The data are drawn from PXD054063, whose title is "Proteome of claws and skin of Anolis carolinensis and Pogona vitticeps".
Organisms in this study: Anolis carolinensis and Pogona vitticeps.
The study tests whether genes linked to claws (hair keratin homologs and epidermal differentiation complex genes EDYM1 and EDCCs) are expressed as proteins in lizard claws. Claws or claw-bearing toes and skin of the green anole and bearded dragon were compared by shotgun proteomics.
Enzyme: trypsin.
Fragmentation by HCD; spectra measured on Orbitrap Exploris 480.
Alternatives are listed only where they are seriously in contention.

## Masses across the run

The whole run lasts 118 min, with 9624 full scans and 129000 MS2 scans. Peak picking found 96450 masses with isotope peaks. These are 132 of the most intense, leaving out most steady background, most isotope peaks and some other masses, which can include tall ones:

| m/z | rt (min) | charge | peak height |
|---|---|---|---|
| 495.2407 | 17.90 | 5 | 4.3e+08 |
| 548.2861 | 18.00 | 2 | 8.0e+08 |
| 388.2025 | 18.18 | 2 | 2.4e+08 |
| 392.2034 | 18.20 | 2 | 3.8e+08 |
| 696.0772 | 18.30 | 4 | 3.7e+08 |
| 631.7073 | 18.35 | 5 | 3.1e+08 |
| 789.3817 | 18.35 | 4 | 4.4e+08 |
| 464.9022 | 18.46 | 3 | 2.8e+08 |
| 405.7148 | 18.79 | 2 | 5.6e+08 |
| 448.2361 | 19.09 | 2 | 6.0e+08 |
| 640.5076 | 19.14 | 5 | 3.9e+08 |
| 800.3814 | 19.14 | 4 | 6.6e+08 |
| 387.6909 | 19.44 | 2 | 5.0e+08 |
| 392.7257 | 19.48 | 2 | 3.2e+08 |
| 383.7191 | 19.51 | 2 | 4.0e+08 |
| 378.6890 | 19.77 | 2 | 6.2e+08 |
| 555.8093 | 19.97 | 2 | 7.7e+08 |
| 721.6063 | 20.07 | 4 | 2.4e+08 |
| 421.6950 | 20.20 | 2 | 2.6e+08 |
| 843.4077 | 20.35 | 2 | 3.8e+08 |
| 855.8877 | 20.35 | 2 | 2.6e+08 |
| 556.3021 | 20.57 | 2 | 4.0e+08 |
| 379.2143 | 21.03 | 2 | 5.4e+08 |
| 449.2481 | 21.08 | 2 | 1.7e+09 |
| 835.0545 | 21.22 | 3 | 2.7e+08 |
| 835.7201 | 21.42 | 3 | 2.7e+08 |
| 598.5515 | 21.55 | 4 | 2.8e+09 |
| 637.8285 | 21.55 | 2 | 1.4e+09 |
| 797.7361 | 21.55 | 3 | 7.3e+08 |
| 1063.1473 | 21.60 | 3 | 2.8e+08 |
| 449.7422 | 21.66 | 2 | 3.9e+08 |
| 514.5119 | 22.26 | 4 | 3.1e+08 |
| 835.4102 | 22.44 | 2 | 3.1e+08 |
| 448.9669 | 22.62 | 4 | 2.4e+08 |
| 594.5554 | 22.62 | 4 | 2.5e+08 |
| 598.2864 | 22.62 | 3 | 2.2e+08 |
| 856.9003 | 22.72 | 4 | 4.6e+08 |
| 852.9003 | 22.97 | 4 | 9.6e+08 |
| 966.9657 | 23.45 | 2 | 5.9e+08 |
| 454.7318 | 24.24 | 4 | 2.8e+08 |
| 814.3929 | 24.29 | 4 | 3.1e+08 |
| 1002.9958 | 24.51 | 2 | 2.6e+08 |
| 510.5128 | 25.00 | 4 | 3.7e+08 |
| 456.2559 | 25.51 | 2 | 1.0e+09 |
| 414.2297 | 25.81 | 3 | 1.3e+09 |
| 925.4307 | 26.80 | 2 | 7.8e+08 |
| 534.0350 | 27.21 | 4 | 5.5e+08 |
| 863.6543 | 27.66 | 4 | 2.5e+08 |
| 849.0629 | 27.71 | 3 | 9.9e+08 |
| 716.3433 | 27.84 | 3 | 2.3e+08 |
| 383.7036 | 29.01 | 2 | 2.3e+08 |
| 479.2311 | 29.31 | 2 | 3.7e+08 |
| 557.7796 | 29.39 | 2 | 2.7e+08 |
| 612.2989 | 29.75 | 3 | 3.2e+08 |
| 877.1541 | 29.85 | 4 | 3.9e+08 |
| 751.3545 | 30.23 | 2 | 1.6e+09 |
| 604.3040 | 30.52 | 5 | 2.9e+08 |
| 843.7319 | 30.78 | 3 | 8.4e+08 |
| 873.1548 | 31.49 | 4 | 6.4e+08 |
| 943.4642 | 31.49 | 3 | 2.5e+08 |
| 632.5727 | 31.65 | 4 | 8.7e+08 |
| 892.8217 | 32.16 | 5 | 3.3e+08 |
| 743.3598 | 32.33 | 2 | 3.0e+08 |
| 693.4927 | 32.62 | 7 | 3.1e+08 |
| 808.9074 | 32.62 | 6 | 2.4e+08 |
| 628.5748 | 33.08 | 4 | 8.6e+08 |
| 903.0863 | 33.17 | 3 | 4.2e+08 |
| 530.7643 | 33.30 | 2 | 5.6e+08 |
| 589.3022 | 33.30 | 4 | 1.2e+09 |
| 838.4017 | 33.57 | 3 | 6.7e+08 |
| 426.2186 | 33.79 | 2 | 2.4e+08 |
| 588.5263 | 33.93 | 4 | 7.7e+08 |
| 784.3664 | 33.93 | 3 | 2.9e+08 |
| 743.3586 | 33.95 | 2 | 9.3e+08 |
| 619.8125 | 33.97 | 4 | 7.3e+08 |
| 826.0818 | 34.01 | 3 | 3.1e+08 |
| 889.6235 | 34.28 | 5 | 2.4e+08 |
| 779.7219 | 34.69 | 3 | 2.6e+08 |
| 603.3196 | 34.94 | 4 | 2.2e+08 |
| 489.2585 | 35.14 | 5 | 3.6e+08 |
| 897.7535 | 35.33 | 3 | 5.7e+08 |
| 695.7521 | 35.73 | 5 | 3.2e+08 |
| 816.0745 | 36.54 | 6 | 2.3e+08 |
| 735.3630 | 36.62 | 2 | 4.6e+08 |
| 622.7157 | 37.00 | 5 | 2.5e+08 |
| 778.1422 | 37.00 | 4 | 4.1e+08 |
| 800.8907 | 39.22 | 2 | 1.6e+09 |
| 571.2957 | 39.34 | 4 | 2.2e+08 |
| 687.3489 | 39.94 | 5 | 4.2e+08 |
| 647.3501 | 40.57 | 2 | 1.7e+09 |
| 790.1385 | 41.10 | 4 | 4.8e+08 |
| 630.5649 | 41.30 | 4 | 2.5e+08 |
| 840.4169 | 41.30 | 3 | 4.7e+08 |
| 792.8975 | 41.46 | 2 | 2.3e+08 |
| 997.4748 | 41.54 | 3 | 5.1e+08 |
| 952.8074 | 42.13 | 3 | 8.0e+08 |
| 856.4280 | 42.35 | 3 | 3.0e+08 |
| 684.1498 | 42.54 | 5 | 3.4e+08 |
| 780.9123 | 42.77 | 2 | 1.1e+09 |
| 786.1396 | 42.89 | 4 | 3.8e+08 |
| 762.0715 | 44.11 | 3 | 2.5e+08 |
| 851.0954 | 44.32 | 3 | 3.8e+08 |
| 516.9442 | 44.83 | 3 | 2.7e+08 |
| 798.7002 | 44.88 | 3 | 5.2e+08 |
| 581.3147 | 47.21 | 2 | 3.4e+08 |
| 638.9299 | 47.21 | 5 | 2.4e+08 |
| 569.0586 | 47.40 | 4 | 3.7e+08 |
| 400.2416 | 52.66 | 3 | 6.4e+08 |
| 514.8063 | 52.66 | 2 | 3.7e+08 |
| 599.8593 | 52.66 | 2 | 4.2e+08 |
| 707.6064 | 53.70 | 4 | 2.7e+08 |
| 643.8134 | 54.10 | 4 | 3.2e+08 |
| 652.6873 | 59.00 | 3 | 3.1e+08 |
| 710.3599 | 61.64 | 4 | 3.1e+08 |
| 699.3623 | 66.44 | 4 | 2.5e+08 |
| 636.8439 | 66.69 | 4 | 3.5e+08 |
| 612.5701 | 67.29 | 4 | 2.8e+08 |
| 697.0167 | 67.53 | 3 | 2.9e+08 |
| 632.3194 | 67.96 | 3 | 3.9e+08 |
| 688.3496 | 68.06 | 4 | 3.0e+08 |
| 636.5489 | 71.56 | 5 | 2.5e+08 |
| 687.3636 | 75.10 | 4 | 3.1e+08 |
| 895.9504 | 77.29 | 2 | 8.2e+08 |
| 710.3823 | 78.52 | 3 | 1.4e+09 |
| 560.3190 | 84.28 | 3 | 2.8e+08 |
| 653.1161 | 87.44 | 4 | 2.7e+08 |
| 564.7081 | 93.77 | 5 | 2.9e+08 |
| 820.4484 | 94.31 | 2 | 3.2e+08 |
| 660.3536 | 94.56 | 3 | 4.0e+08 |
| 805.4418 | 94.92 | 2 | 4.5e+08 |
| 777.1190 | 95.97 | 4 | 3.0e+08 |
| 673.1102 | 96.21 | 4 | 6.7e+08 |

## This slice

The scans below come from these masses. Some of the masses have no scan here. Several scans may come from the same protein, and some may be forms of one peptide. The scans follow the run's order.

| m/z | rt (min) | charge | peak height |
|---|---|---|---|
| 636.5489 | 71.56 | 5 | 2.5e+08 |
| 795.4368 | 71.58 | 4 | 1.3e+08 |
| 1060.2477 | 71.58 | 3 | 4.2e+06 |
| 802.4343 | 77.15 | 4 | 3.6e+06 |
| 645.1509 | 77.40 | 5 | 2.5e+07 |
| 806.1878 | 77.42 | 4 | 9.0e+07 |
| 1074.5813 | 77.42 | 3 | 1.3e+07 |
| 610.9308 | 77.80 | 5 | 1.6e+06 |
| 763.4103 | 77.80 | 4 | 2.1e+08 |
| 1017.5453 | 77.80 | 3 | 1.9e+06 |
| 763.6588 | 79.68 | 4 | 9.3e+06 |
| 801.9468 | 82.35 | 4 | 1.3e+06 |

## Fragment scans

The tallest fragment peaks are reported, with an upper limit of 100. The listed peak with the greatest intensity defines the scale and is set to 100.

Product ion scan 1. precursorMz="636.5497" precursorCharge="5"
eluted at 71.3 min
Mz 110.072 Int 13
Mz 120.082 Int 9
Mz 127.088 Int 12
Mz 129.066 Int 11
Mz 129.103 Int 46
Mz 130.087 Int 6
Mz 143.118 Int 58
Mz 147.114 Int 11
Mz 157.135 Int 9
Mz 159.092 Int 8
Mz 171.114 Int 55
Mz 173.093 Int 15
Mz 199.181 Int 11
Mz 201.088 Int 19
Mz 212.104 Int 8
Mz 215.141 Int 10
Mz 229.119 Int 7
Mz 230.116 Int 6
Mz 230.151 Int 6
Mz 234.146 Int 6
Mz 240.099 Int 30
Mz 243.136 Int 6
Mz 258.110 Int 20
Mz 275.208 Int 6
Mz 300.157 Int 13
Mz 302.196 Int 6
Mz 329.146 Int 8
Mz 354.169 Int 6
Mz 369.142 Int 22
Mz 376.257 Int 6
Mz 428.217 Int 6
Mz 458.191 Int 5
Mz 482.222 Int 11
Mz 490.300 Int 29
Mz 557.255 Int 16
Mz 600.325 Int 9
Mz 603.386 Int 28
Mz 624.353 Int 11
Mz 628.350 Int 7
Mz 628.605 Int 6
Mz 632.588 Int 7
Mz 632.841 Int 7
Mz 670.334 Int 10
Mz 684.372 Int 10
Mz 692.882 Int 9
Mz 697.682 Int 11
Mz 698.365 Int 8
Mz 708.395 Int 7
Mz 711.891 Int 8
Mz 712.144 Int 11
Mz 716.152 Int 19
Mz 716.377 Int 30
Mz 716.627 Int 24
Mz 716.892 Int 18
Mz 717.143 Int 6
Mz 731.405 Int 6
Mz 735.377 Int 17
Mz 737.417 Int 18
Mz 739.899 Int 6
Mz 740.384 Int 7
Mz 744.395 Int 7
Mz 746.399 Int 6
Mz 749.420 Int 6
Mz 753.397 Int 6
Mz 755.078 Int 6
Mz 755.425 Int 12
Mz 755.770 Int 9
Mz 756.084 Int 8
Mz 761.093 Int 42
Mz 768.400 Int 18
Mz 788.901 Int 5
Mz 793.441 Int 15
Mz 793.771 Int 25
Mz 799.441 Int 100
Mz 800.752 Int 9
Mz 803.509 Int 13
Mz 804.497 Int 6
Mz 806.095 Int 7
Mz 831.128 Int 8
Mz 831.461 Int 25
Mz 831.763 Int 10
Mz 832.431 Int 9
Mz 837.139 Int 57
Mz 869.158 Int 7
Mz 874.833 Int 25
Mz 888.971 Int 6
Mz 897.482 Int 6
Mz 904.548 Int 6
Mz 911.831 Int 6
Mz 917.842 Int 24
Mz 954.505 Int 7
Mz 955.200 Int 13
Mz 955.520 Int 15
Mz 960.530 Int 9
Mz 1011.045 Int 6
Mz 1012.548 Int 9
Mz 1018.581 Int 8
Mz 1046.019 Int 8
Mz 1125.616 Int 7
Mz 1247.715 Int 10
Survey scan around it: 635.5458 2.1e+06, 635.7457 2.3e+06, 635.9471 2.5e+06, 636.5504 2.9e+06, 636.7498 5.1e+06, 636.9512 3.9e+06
Interpreted peaks:
  147.114 y1 +K
  275.208 y2 +K
  376.257 y3 +T
  490.300 y4 +N
  603.386 y5 +I
  302.196 y5++
  803.509 y7 +SL
  904.548 y8 +T
  1018.581 y9 +N
  1247.715 y11 +TQ
  624.353 y11++
  692.882 y12++ +H
  749.420 y13++ +L
  708.395 y18+++
  737.417 y19+++ +S
  761.093 y20+++ +A
  799.441 y21+++ +D
  837.139 y22+++ +L
  874.833 y23+++ +L
  917.842 y24+++ +E
  960.530 y25+++ +Q
  171.114 b2 +VA
  300.157 b3 +E
  428.217 b4 +Q
  557.255 b5 +E
  670.334 b6 +L
  129.103 y1-H2O
  130.087 y1-NH3
  684.372 y12-NH3++
  832.431 b15-H2O++
  888.971 b16-H2O++
  143.118 a2
  173.093 int. AE-CO
  201.088 int. AE
  212.104 int. TQ-H2O
  215.141 int. EL-CO
  229.119 int. LD
  230.116 int. TQ
  230.151 int. TK
  240.099 int. EQ-H2O
  243.136 int. EL
  258.110 int. EQ
  329.146 int. AEQ
  458.191 int. AEQE
  110.072 imm H
First choice: VAEQELLDASERVQLLHTQNTSLINTKK
Confidence in the match: 99%
Protein: Myosin-4-like (LOC110075058, A0ABM5FMB9)

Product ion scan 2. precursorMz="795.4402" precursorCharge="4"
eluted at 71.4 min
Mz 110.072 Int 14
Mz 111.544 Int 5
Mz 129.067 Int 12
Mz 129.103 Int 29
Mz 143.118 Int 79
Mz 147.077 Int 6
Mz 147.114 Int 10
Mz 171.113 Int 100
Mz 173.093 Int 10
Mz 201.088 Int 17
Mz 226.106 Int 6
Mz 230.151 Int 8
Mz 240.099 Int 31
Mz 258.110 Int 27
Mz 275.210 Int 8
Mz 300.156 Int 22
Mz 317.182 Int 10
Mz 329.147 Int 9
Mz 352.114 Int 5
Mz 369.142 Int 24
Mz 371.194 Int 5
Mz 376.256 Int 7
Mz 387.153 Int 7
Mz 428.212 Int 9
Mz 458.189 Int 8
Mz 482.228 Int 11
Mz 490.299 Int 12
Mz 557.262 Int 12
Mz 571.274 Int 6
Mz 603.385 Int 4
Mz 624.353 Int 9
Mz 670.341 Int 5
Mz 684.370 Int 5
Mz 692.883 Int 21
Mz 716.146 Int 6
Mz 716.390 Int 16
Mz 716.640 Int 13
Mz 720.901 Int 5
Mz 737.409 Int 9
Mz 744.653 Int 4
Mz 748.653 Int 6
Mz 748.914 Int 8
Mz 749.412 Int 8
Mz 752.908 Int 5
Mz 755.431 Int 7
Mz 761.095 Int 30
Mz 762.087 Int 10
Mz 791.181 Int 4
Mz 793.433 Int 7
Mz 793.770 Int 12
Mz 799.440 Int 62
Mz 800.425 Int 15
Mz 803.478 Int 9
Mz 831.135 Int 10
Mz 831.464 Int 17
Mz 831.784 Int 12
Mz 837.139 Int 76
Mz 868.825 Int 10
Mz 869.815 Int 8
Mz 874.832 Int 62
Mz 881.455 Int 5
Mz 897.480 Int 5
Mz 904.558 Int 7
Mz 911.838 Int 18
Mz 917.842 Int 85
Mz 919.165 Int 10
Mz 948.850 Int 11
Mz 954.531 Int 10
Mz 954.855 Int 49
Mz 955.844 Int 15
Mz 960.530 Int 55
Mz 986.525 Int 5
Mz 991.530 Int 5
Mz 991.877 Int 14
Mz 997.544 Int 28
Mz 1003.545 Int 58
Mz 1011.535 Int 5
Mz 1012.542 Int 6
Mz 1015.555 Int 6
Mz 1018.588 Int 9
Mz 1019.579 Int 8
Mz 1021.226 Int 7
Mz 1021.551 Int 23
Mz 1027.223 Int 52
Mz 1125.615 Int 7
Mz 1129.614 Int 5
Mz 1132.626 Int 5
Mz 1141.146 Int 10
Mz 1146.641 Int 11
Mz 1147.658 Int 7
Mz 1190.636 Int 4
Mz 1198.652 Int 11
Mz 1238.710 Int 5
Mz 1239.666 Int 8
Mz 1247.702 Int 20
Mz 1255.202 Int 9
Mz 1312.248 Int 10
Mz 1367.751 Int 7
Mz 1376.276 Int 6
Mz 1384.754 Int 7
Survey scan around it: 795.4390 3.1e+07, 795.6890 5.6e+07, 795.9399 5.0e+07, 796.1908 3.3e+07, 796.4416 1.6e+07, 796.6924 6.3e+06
Same neutral mass as scan 1, in a different charge state and at about the same time. The peaks in common include scan 1's y13++, y19+++, y20+++, y21+++, y22+++, y23+++, y24+++ and y25+++.
Interpreted peaks:
  147.114 y1 +K
  275.210 y2 +K
  376.256 y3 +T
  490.299 y4 +N
  603.385 y5 +I
  904.558 y8 +TSL
  1018.588 y9 +N
  1146.641 y10 +Q
  1247.702 y11 +T
  624.353 y11++
  1384.754 y12 +H
  692.883 y12++
  749.412 y13++ +L
  737.409 y19+++
  1141.146 y20++ +A
  761.095 y20+++
  1198.652 y21++ +D
  799.440 y21+++
  1255.202 y22++ +L
  837.139 y22+++
  874.832 y23+++ +L
  1376.276 y24++ +E
  917.842 y24+++
  960.530 y25+++ +Q
  1003.545 y26+++ +E
  752.908 y26++++
  1027.223 y27+++ +A
  171.113 b2 +VA
  300.156 b3 +E
  428.212 b4 +Q
  557.262 b5 +E
  670.341 b6 +L
  1011.535 b27+++
  129.103 y1-H2O
  1129.614 y10-NH3
  1367.751 y12-NH3
  684.370 y12-NH3++
  1132.626 y20-NH3++
  143.118 a2
  791.181 precursor-NH3++++
  173.093 int. AE-CO
  201.088 int. AE
  230.151 int. TK
  240.099 int. EQ-H2O
  258.110 int. EQ
  329.147 int. AEQ
  369.142 int. EQE-H2O
  371.194 int. QEL
  387.153 int. EQE
  458.189 int. AEQE
  110.072 imm H
First choice: VAEQELLDASERVQLLHTQNTSLINTKK
Confidence in the match: 99%
Protein: Myosin-4-like (LOC110075058, A0ABM5FMB9)

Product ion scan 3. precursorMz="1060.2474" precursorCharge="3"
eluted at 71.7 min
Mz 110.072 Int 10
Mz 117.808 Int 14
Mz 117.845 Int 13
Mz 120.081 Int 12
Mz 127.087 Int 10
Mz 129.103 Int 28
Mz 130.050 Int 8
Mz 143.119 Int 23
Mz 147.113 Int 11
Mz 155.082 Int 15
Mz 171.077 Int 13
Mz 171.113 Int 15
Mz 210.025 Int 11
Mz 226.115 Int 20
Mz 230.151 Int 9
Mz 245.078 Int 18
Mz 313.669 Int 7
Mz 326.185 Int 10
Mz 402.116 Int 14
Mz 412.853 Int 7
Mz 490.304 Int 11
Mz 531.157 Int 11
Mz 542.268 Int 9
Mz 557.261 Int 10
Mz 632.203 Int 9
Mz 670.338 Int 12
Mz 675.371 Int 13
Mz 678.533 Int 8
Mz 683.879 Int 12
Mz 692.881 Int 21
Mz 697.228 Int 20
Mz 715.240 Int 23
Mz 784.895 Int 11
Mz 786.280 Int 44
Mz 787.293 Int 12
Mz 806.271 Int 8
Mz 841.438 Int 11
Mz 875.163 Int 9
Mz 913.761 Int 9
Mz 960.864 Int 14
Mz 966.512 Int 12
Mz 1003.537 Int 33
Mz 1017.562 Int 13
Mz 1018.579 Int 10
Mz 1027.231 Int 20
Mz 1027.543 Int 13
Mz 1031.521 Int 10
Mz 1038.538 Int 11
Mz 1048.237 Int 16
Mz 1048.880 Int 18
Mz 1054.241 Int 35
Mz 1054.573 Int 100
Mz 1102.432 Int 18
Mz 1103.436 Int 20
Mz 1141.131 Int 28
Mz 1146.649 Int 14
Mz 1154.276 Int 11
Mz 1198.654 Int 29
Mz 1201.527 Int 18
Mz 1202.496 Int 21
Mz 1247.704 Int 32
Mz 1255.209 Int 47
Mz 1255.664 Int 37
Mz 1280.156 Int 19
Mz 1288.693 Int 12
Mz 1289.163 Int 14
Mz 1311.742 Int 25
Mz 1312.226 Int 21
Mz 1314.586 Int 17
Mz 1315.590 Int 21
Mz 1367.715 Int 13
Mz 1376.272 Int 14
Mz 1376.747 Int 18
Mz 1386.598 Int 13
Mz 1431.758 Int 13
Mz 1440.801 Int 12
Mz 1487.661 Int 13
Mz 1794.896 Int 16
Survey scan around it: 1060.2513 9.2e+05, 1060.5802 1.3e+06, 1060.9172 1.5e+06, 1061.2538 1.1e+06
Same neutral mass as scan 1, in a different charge state and at about the same time. Recurring here: scan 1's b2, b5, b6, y1, y4, y9, y11 and y12++.
Interpreted peaks:
  147.113 y1 +K
  490.304 y4 +NTK
  1018.579 y9
  1146.649 y10 +Q
  1247.704 y11 +T
  692.881 y12++ +H
  1141.131 y20++
  1198.654 y21++ +D
  1255.209 y22++ +L
  1311.742 y23++ +L
  1376.272 y24++ +E
  1003.537 y26+++ +EQ
  171.113 b2 +VA
  557.261 b5 +EQE
  670.338 b6 +L
  784.895 b14++
  841.438 b15++ +L
  966.512 b17++ +LH
  1288.693 b23++
  129.103 y1-H2O
  1367.715 y12-NH3
  683.879 y12-H2O++
  1431.758 y25-NH3++
  1280.156 b23-NH3++
  143.119 a2
  1054.241 precursor-H2O+++
  1054.573 precursor-NH3+++
  230.151 int. TK
  110.072 imm H
First choice: VAEQELLDASERVQLLHTQNTSLINTKK
Confidence in the match: 99%
Protein: Myosin-4-like (LOC110075058, A0ABM5FMB9)

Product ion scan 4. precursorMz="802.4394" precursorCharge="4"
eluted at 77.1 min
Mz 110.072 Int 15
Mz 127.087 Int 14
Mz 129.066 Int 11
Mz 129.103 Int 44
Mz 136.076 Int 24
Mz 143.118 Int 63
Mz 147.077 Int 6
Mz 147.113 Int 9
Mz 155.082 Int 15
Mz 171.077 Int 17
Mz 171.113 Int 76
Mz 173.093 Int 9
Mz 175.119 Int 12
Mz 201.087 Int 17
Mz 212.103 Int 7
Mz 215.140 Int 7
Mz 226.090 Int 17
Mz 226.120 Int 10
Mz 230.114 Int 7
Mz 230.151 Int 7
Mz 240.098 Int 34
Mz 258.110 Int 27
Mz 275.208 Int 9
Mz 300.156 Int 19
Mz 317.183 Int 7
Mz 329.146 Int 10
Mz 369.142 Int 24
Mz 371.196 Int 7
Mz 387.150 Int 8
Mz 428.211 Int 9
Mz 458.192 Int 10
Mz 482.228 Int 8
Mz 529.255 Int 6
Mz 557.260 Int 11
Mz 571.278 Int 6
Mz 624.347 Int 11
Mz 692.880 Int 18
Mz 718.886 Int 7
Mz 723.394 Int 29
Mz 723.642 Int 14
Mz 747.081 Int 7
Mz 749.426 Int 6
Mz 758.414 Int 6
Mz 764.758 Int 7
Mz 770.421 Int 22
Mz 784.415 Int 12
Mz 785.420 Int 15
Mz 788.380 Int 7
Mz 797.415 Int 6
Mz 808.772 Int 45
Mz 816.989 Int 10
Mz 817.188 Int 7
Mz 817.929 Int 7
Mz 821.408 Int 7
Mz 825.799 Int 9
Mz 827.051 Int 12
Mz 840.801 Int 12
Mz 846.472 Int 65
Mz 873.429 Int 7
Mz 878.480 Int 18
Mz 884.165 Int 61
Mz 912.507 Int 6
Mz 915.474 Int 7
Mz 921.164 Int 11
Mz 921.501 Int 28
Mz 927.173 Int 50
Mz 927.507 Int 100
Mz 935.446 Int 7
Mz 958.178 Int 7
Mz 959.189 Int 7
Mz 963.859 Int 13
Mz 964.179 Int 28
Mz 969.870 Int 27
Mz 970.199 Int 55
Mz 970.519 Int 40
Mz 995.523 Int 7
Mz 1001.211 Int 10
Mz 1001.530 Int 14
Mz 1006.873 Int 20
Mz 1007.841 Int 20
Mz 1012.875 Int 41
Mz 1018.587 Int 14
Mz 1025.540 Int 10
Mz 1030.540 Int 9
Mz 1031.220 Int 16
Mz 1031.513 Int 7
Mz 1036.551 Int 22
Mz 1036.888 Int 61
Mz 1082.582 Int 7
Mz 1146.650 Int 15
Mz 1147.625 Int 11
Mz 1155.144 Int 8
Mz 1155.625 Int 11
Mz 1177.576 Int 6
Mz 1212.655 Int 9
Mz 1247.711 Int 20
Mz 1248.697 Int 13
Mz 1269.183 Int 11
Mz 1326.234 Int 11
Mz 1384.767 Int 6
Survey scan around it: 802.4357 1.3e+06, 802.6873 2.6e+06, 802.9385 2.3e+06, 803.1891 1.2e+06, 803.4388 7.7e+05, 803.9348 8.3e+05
Compared with scan 2, this peptide measures about 28.00 Da heavier. Shared peaks include that scan's y2, y9, y10, y11, y11++, y12, y12++ and y13++. Moved by the same mass, divided by the ion's charge: that scan's y20++ to 1155.144, y20+++ to 770.421, y21++ to 1212.655, y21+++ to 808.772, y22++ to 1269.183.
Interpreted peaks:
  147.113 y1 +K
  275.208 y2 +K
  1018.587 y9
  1146.650 y10 +Q
  1247.711 y11 +T
  624.347 y11++
  1384.767 y12 +H
  692.880 y12++
  749.426 y13++ +L
  1155.144 y20++
  770.421 y20+++
  1212.655 y21++ +D
  808.772 y21+++
  1269.183 y22++ +L
  846.472 y22+++
  884.165 y23+++ +L
  927.173 y24+++ +E
  969.870 y25+++ +Q
  1012.875 y26+++ +E
  1036.551 y27+++ +A
  171.113 b2 +VA
  300.156 b3 +E
  428.211 b4 +Q
  557.260 b5 +E
  129.103 y1-H2O
  143.118 a2
  329.146 int. AEQ
  369.142 int. EQE-H2O
  371.196 int. QEL
  387.150 int. EQE
  458.192 int. AEQE
  110.072 imm H
  927.507 y24+++ isotope
  970.199 y25+++ isotope
  1036.888 y27+++ isotope
First choice: VAEQELLDAS(fo)ERVQLLHTQNTSLINTKK
Confidence in the match: 80%
Protein: Myosin-4-like (LOC110075058, A0ABM5FMB9), if the peptide is right

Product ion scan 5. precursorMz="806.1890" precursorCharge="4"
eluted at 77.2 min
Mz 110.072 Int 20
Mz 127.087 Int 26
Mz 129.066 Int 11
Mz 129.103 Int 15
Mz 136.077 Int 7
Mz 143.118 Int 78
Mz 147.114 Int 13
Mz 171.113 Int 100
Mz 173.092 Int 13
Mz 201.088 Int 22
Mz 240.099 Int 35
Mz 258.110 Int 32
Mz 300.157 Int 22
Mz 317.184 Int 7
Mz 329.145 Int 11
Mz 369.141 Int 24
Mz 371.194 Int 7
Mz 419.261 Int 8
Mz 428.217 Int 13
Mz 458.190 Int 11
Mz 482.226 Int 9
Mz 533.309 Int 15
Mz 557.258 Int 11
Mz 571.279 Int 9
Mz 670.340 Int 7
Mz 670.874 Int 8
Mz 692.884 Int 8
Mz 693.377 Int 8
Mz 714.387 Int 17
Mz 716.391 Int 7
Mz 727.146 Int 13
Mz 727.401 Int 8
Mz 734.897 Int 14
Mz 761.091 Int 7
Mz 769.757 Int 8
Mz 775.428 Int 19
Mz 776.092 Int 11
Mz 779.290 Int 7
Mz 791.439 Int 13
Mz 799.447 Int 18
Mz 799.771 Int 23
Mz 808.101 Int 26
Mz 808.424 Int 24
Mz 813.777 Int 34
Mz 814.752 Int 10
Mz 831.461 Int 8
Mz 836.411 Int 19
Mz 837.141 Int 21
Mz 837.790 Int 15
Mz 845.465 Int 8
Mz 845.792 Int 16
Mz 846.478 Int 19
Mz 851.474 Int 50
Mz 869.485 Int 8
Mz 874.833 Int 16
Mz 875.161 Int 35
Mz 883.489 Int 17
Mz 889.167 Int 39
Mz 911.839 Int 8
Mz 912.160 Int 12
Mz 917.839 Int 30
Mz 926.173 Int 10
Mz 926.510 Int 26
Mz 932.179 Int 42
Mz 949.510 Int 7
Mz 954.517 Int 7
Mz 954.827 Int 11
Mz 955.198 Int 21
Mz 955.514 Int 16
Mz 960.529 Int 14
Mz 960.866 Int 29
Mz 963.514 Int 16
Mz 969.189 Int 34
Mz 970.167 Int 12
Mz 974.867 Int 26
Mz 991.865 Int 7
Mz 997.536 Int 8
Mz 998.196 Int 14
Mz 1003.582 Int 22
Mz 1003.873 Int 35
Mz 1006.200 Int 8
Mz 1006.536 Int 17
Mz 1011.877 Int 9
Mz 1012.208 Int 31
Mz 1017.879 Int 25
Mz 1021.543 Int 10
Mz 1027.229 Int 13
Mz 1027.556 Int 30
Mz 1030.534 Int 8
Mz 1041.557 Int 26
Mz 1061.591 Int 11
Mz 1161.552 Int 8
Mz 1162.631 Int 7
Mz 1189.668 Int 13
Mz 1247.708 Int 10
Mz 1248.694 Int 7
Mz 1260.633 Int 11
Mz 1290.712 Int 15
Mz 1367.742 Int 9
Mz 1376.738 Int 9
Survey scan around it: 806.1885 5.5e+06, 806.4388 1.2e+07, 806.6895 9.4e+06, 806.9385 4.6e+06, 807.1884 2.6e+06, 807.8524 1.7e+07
Compared with scan 2, this peptide measures about 43.00 Da heavier. Shared peaks include scan 2's b2, b3, b4, b5, b6 and y1. Moved by the same mass, divided by the ion's charge: that scan's y3 to 419.261, y9 to 1061.591, y11 to 1290.712, y12++ to 714.387, y20++ to 1162.631.
Interpreted peaks:
  147.114 y1 +K
  419.261 y3 +TK(carb)
  533.309 y4 +N
  1061.591 y9
  1189.668 y10 +Q
  1290.712 y11 +T
  714.387 y12++ +H
  1162.631 y20++
  775.428 y20+++
  813.777 y21+++ +D
  851.474 y22+++ +L
  889.167 y23+++ +L
  932.179 y24+++ +E
  974.867 y25+++ +Q
  1017.879 y26+++ +E
  1041.557 y27+++ +A
  171.113 b2 +VA
  300.157 b3 +E
  428.217 b4 +Q
  557.258 b5 +E
  670.340 b6 +L
  129.103 y1-H2O
  143.118 a2
  329.145 int. AEQ
  371.194 int. QEL
  458.190 int. AEQE
  110.072 imm H
First choice: VAEQELLDASERVQLLHTQNTSLINTK(carb)K
Confidence in the match: 75%
Protein: Myosin-4-like (LOC110075058, A0ABM5FMB9), if the peptide is right

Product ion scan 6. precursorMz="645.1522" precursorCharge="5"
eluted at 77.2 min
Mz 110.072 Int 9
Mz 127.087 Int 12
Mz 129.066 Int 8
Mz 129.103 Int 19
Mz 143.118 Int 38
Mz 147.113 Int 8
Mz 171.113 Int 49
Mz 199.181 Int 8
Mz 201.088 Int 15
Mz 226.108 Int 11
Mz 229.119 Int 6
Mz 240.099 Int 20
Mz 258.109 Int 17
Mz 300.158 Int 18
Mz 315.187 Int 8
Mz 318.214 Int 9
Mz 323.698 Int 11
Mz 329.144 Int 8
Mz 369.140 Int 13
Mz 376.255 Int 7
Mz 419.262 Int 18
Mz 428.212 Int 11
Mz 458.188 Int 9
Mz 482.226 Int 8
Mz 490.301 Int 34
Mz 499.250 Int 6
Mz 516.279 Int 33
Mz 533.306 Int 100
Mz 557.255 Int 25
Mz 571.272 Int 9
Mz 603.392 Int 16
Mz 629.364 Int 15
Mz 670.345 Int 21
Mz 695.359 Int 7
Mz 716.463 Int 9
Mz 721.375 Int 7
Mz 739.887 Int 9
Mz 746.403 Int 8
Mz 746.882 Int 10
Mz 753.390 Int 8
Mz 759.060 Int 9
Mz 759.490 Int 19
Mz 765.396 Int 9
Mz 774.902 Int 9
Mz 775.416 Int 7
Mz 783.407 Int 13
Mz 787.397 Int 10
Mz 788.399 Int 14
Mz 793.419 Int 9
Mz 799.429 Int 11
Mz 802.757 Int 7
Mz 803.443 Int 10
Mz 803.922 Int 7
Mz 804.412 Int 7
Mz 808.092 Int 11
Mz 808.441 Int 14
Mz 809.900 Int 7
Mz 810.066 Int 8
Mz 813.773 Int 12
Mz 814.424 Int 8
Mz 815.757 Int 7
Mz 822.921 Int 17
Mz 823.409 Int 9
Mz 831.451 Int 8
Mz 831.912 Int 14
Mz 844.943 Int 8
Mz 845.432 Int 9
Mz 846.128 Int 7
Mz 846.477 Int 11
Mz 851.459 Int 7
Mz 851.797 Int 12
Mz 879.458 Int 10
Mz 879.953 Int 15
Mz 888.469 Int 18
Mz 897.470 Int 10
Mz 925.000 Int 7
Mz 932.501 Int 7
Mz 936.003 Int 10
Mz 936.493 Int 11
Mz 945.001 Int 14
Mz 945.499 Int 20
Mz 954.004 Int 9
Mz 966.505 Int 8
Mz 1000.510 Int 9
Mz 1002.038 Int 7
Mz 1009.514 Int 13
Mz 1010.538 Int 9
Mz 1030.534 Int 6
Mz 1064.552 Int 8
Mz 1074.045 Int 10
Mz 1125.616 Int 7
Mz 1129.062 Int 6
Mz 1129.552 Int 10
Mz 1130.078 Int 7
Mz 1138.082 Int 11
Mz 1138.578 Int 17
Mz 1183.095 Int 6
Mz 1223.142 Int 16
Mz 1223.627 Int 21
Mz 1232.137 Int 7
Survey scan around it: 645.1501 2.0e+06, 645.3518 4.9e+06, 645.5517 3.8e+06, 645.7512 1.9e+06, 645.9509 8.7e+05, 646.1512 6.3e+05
Relative to scan 2, this peptide measures about 42.99 Da heavier. Shared peaks include that scan's b2, b3, b4, b5, b6 and y1. Moved by the same mass, divided by the ion's charge: scan 2's y20+++ to 775.416, y21+++ to 813.773, y22+++ to 851.459.
Interpreted peaks:
  147.113 y1 +K
  318.214 y2 +K(carb)
  419.262 y3 +T
  533.306 y4 +N
  323.698 y5++ +I
  775.416 y20+++
  813.773 y21+++ +D
  851.459 y22+++ +L
  171.113 b2 +VA
  300.158 b3 +E
  428.212 b4 +Q
  557.255 b5 +E
  670.345 b6 +L
  966.505 b17++
  1138.082 b20++ +TQN
  759.060 b20+++
  1232.137 b22++ +TS
  129.103 y1-H2O
  516.279 y4-NH3
  629.364 y5-NH3
  315.187 y5-NH3++
  932.501 y16-NH3++
  1129.062 b20-H2O++
  1129.552 b20-NH3++
  1223.142 b22-H2O++
  1223.627 b22-NH3++
  143.118 a2
  329.144 int. AEQ
  458.188 int. AEQE
  110.072 imm H
  851.797 y22+++ isotope
  1138.578 b20++ isotope
First choice: VAEQELLDASERVQLLHTQNTSLINTK(carb)K
Confidence in the match: 85%
Protein: Myosin-4-like (LOC110075058, A0ABM5FMB9)

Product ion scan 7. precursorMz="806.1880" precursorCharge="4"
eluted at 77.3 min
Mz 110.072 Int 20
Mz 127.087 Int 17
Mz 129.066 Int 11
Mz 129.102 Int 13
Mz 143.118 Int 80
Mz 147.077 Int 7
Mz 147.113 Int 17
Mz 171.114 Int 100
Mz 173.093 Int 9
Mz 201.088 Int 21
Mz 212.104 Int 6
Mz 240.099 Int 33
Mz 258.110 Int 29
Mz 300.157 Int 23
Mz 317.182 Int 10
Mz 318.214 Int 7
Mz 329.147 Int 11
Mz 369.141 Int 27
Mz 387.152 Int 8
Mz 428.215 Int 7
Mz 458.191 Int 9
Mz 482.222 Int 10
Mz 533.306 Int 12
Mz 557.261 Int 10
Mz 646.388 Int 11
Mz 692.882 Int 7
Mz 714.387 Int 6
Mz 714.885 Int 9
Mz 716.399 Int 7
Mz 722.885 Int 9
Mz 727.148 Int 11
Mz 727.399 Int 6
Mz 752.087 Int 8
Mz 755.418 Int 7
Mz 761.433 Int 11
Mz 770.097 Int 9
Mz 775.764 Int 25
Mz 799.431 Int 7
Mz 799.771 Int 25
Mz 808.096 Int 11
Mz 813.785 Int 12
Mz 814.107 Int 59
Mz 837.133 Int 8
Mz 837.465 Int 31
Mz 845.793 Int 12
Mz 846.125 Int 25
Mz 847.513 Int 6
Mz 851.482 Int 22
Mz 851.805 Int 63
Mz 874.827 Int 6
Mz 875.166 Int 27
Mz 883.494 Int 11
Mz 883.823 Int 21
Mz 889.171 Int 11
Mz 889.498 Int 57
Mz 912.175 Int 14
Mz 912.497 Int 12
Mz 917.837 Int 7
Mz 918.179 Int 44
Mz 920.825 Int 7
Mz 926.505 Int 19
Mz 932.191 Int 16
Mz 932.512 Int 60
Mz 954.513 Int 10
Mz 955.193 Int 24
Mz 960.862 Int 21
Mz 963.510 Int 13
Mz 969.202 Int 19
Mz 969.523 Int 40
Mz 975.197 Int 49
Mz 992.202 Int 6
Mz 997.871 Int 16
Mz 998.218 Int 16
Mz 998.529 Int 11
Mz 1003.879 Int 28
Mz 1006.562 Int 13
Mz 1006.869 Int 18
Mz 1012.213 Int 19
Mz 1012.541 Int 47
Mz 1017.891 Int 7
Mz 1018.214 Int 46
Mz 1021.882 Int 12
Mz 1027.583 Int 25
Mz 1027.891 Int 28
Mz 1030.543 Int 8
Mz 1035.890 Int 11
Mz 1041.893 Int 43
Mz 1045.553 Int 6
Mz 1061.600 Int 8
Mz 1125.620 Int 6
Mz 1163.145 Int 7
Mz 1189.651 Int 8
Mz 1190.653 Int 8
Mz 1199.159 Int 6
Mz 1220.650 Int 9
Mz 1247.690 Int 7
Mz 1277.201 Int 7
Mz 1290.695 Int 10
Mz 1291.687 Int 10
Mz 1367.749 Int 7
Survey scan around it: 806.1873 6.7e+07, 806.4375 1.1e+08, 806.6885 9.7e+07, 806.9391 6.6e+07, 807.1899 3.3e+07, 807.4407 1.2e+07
Interpreted peaks:
  147.113 y1 +K
  318.214 y2 +K(carb)
  533.306 y4 +NT
  646.388 y5 +I
  1061.600 y9
  1189.651 y10 +Q
  1290.695 y11 +T
  714.387 y12++ +H
  813.785 y21+++
  889.171 y23+++ +LL
  932.191 y24+++ +E
  1017.891 y26+++ +EQ
  171.114 b2 +VA
  300.157 b3 +E
  428.215 b4 +Q
  557.261 b5 +E
  129.102 y1-H2O
  932.512 y16-NH3++
  143.118 a2
  329.147 int. AEQ
  369.141 int. EQE-H2O
  387.152 int. EQE
  458.191 int. AEQE
  110.072 imm H
  714.885 y12++ isotope
  1190.653 y10 isotope
First choice: VAEQELLDASERVQLLHTQNTSLINTK(carb)K
Confidence in the match: 35%
Protein: Myosin-4-like (LOC110075058, A0ABM5FMB9), if the peptide is right

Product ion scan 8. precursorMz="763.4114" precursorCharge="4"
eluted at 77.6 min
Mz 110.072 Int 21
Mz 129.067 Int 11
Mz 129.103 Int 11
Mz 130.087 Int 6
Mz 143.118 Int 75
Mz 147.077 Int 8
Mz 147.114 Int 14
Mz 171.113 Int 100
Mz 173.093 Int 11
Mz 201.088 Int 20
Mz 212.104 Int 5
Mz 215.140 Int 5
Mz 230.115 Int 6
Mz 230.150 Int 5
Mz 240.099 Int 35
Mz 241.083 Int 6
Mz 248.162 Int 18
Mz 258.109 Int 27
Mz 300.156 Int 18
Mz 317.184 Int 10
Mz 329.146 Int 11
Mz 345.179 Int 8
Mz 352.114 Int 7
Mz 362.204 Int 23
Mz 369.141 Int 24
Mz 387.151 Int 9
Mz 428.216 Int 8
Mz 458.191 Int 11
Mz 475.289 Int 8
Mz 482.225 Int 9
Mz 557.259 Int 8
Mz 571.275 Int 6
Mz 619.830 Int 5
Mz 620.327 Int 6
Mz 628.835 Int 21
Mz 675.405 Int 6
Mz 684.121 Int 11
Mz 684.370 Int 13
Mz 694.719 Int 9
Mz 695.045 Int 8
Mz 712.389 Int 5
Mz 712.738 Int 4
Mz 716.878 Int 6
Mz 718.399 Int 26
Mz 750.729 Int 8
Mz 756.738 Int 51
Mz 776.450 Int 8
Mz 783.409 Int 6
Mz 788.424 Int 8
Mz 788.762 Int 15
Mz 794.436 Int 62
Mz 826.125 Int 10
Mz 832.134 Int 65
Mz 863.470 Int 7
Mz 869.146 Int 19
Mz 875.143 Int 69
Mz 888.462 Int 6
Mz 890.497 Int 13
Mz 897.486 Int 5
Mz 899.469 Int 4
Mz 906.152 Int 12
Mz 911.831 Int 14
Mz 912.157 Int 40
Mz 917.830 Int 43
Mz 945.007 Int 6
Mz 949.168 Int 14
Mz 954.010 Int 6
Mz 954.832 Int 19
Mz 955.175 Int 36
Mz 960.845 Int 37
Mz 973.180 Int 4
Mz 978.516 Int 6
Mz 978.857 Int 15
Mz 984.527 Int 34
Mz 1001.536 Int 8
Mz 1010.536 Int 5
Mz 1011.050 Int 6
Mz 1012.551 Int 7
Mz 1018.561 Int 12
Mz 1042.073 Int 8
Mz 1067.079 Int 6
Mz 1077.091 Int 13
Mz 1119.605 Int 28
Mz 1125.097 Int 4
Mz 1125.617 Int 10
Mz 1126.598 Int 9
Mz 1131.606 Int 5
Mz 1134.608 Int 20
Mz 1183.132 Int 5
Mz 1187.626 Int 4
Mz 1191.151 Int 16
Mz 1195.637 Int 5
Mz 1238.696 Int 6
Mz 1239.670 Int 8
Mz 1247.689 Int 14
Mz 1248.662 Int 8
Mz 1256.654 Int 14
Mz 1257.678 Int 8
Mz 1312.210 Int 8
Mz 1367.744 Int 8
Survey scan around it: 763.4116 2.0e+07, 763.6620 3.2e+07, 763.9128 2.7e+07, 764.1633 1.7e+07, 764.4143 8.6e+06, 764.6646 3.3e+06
Against scan 1, this peptide measures about 128.10 Da lighter. The peaks in common include that scan's b2, b3, b4, b5 and y1. Moved by the same mass: that scan's y3 to 248.162 (y2 here), y4 to 362.204 (y3 here), y5 to 475.289 (y4 here), y7 to 675.405 (y6 here), y8 to 776.450 (y7 here).
Interpreted peaks:
  147.114 y1 +K
  248.162 y2 +T
  362.204 y3 +N
  475.289 y4 +I
  675.405 y6 +SL
  776.450 y7 +T
  890.497 y8 +N
  1018.561 y9 +Q
  1119.605 y10 +T
  1256.654 y11 +H
  628.835 y11++
  694.719 y18+++
  1077.091 y19++ +A
  718.399 y19+++
  1134.608 y20++ +D
  756.738 y20+++
  1191.151 y21++ +L
  794.436 y21+++
  1247.689 y22++ +L
  832.134 y22+++
  1312.210 y23++ +E
  875.143 y23+++
  917.830 y24+++ +Q
  960.845 y25+++ +E
  984.527 y26+++ +A
  171.113 b2 +VA
  300.156 b3 +E
  428.216 b4 +Q
  557.259 b5 +E
  129.103 y1-H2O
  130.087 y1-NH3
  230.150 y2-H2O
  345.179 y3-NH3
  173.093 y3-NH3++
  1001.536 y9-NH3
  619.830 y11-H2O++
  620.327 y11-NH3++
  1238.696 y22-H2O++
  1367.744 y24-NH3++
  143.118 a2
  201.088 int. AE
  212.104 int. TQ-H2O
  230.115 int. TQ
  240.099 int. EQ-H2O
  258.109 int. EQ
  329.146 int. AEQ
  369.141 int. EQE-H2O
  387.151 int. EQE
  458.191 int. AEQE
  110.072 imm H
First choice: VAEQELLDASERVQLLHTQNTSLINTK
Confidence in the match: 99%
Protein: Myosin-4-like (LOC110075058, A0ABM5FMB9)

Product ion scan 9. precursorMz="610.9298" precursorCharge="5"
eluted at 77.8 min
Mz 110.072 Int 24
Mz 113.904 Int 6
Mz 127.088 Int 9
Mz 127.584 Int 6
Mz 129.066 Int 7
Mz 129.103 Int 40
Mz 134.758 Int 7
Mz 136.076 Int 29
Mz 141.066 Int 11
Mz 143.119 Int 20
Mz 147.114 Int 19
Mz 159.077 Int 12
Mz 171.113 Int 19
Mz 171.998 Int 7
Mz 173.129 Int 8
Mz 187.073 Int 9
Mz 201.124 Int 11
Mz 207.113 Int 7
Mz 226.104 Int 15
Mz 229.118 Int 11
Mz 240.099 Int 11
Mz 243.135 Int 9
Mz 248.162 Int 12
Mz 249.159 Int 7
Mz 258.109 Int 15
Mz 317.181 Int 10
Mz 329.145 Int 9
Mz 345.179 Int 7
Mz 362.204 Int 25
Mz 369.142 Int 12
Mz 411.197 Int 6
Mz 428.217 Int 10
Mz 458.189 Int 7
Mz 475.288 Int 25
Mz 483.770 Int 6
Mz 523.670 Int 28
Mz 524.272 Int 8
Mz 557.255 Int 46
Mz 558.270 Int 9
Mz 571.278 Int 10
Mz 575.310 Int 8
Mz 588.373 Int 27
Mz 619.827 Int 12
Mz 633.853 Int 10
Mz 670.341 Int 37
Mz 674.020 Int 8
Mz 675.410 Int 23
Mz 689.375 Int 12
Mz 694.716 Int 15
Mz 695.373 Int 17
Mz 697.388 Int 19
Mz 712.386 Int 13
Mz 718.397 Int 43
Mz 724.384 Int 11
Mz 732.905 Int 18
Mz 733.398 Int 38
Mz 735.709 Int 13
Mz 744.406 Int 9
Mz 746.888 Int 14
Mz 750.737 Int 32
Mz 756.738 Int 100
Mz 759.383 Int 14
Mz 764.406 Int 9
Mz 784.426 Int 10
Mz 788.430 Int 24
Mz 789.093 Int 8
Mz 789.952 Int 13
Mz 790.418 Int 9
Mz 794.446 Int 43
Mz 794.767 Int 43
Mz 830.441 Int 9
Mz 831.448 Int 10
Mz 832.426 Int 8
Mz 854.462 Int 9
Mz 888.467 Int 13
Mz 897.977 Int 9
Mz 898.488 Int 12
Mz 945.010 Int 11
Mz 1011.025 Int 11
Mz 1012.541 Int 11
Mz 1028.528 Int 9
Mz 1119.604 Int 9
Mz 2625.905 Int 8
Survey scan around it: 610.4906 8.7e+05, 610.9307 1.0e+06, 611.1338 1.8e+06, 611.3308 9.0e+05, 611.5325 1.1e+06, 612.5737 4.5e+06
The same neutral mass as scan 8, in a different charge state and at about the same time. Shared peaks include that scan's y3, y4, y6, y10, y18+++, y19+++, y20+++ and y21+++.
Interpreted peaks:
  147.114 y1 +K
  248.162 y2 +T
  362.204 y3 +N
  475.288 y4 +I
  588.373 y5 +L
  675.410 y6 +S
  1119.604 y10
  694.716 y18+++
  718.397 y19+++ +A
  756.738 y20+++ +D
  794.446 y21+++ +L
  171.113 b2 +VA
  428.217 b4 +EQ
  557.255 b5 +E
  670.341 b6 +L
  897.977 b16++
  129.103 y1-H2O
  345.179 y3-NH3
  619.827 y11-H2O++
  732.905 y13-H2O++
  733.398 y13-NH3++
  832.426 b15-H2O++
  143.119 a2
  141.066 int. AS-H2O
  159.077 int. AS
  173.129 int. SL-CO
  187.073 int. DA
  201.124 int. SL
  229.118 int. LD
  240.099 int. EQ-H2O
  243.135 int. EL
  258.109 int. EQ
  329.145 int. AEQ
  458.189 int. AEQE
  110.072 imm H
First choice: VAEQELLDASERVQLLHTQNTSLINTK
Confidence in the match: 99%
Protein: Myosin-4-like (LOC110075058, A0ABM5FMB9)

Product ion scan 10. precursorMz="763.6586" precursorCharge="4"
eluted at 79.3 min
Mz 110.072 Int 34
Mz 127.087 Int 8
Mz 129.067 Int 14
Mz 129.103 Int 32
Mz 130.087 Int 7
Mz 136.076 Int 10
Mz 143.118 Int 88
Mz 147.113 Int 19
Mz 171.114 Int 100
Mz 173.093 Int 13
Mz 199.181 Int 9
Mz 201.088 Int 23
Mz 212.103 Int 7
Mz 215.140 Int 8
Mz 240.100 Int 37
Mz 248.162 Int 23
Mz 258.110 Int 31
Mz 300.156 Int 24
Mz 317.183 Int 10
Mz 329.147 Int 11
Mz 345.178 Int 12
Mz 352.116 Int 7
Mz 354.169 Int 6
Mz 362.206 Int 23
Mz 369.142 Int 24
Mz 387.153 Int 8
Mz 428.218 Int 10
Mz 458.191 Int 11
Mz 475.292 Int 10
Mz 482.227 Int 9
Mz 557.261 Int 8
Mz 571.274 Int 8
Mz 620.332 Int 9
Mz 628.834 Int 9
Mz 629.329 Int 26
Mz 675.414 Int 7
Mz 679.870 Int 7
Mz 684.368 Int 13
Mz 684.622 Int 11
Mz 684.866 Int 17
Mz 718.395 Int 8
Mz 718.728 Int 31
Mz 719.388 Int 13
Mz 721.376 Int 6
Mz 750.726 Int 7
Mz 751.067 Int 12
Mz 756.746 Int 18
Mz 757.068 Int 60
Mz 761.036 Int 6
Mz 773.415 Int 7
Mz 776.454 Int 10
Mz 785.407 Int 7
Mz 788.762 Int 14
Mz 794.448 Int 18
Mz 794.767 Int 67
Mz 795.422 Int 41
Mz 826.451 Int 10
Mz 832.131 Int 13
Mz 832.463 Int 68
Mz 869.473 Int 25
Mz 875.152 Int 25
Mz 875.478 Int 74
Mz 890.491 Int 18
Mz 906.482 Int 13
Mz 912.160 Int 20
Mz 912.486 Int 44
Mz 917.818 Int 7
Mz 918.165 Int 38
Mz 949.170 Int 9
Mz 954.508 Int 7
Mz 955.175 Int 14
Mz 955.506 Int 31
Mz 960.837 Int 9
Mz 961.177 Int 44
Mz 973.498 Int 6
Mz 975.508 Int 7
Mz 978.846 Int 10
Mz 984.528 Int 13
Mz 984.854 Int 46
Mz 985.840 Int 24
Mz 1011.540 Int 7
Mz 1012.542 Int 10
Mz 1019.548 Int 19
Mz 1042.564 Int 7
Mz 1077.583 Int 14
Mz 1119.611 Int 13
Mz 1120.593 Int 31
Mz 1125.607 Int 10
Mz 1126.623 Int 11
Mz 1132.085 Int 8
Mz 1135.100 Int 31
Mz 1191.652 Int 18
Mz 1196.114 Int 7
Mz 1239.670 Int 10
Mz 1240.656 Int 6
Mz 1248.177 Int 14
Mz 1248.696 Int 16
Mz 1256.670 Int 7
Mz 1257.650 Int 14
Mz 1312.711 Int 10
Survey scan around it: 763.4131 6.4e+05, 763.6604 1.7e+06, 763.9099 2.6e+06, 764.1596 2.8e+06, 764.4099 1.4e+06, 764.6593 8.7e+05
Compared with scan 8, this peptide measures about 0.99 Da heavier. Recurring here: that scan's b5, y1, y2, y3, y4, y6, y7 and y8. Shifted by that mass, divided by the ion's charge: scan 8's y9 to 1019.548, y10 to 1120.593, y11 to 1257.650, y11++ to 629.329, y19++ to 1077.583.
Interpreted peaks:
  147.113 y1 +K
  248.162 y2 +T
  362.206 y3 +N
  475.292 y4 +I
  675.414 y6 +SL
  776.454 y7 +T
  890.491 y8 +N
  1019.548 y9 +Q(deam)
  1120.593 y10 +T
  1257.650 y11 +H
  629.329 y11++
  1077.583 y19++
  718.728 y19+++
  1135.100 y20++ +D
  757.068 y20+++
  1191.652 y21++ +L
  794.767 y21+++
  1248.177 y22++ +L
  832.463 y22+++
  1312.711 y23++ +E
  875.478 y23+++
  918.165 y24+++ +Q
  961.177 y25+++ +E
  984.854 y26+++ +A
  171.114 b2 +VA
  300.156 b3 +E
  428.218 b4 +Q
  557.261 b5 +E
  721.376 b19+++
  129.103 y1-H2O
  130.087 y1-NH3
  345.178 y3-NH3
  173.093 y3-NH3++
  620.332 y11-H2O++
  1239.670 y22-NH3++
  143.118 a2
  201.088 int. AE
  240.100 int. EQ-H2O
  258.110 int. EQ
  329.147 int. AEQ
  369.142 int. EQE-H2O
  387.153 int. EQE
  458.191 int. AEQE
  110.072 imm H
First choice: VAEQELLDASERVQLLHTQ(deam)NTSLINTK
Confidence in the match: 80%
Alternatives: VAEQELLDASERVQLLHTQN(deam)TSLINTK (prob. 15%)
Protein: Myosin-4-like (LOC110075058, A0ABM5FMB9)

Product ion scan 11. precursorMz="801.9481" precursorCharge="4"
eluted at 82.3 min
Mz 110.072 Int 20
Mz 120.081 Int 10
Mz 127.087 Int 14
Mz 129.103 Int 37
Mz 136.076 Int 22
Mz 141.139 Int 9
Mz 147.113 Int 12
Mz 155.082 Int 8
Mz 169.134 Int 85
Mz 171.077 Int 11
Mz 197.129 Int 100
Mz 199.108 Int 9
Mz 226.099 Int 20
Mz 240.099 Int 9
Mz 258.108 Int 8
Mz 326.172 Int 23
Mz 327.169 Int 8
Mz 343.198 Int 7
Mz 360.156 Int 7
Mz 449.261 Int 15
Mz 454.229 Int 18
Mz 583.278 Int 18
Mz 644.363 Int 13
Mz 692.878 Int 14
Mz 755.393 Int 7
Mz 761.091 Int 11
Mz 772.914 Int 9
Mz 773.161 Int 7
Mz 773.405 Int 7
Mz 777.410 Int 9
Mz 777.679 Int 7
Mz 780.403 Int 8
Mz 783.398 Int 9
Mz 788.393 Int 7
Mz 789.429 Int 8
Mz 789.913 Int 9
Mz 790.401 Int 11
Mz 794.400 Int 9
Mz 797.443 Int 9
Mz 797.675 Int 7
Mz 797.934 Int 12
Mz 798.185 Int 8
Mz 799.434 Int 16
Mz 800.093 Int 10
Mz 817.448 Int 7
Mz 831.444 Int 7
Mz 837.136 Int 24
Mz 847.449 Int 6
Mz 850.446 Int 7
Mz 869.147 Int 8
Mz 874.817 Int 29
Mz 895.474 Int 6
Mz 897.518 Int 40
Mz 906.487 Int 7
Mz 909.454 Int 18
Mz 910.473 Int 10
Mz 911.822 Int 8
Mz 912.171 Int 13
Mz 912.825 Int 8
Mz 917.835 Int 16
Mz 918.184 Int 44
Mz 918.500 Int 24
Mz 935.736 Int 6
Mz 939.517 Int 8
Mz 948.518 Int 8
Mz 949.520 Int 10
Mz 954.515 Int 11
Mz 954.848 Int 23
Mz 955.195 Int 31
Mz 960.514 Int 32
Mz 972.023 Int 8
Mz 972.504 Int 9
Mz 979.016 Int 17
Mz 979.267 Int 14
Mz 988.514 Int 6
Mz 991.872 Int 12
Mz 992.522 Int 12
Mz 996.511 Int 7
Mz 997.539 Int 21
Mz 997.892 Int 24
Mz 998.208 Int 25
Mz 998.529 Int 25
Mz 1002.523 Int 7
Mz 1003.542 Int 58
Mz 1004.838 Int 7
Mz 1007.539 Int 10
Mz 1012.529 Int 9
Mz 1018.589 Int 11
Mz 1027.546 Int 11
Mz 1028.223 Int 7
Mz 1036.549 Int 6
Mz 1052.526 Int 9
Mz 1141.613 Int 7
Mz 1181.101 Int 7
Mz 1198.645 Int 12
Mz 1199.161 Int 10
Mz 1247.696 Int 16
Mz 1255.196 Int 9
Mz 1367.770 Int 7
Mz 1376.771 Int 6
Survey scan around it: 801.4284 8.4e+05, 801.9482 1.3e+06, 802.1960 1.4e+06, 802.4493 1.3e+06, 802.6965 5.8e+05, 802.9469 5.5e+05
Interpreted peaks:
  147.113 y1 +K
  1018.589 y9
  1247.696 y11 +TQ
  692.878 y12++ +H
  761.091 y20+++
  1198.645 y21++ +D
  799.434 y21+++
  1255.196 y22++ +L
  837.136 y22+++
  874.817 y23+++ +L
  917.835 y24+++ +E
  960.514 y25+++ +Q
  1003.542 y26+++ +E
  197.129 b2 +(+26)-VA
  326.172 b3 +E
  454.229 b4 +Q
  583.278 b5 +E
  129.103 y1-H2O
  169.134 a2
  797.443 precursor-H2O++++
  797.675 precursor-NH3++++
  110.072 imm H
First choice: (+26)-VAEQELLDASERVQLLHTQNTSLINTKK
Confidence in the match: 40%
Protein: Myosin-4-like (LOC110075058, A0ABM5FMB9), if the peptide is right

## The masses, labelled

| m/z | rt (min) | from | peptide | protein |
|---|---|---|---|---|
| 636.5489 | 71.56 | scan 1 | VAEQELLDASERVQLLHTQNTSLINTKK | Myosin-4-like (A0ABM5FMB9) |
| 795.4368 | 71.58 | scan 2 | VAEQELLDASERVQLLHTQNTSLINTKK | Myosin-4-like (A0ABM5FMB9) |
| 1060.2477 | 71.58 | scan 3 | VAEQELLDASERVQLLHTQNTSLINTKK | Myosin-4-like (A0ABM5FMB9) |
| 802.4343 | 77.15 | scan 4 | VAEQELLDAS(fo)ERVQLLHTQNTSLINTKK (uncertain) | Myosin-4-like (A0ABM5FMB9), if the peptide is right |
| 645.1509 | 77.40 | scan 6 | VAEQELLDASERVQLLHTQNTSLINTK(carb)K | Myosin-4-like (A0ABM5FMB9) |
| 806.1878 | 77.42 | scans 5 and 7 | VAEQELLDASERVQLLHTQNTSLINTK(carb)K (uncertain) | Myosin-4-like (A0ABM5FMB9), if the peptide is right |
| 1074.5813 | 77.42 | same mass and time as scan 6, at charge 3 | VAEQELLDASERVQLLHTQNTSLINTK(carb)K | Myosin-4-like (A0ABM5FMB9) |
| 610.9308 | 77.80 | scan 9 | VAEQELLDASERVQLLHTQNTSLINTK | Myosin-4-like (A0ABM5FMB9) |
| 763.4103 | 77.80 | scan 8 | VAEQELLDASERVQLLHTQNTSLINTK | Myosin-4-like (A0ABM5FMB9) |
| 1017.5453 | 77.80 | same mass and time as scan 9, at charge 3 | VAEQELLDASERVQLLHTQNTSLINTK | Myosin-4-like (A0ABM5FMB9) |
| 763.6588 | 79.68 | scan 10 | VAEQELLDASERVQLLHTQ(deam)NTSLINTK (site uncertain) | Myosin-4-like (A0ABM5FMB9) |
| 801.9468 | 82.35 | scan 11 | (+26)-VAEQELLDASERVQLLHTQNTSLINTKK (only a guess) | Myosin-4-like (A0ABM5FMB9), if the peptide is right |

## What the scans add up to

- Scans 1, 2, 3, 6, 8, 9 and 10: 2 peptides of Myosin-4-like (LOC110075058, A0ABM5FMB9). These scans cover residues 1702-1729 of its 1936 residues. Scans 4, 5, 7 and 11 may belong here too.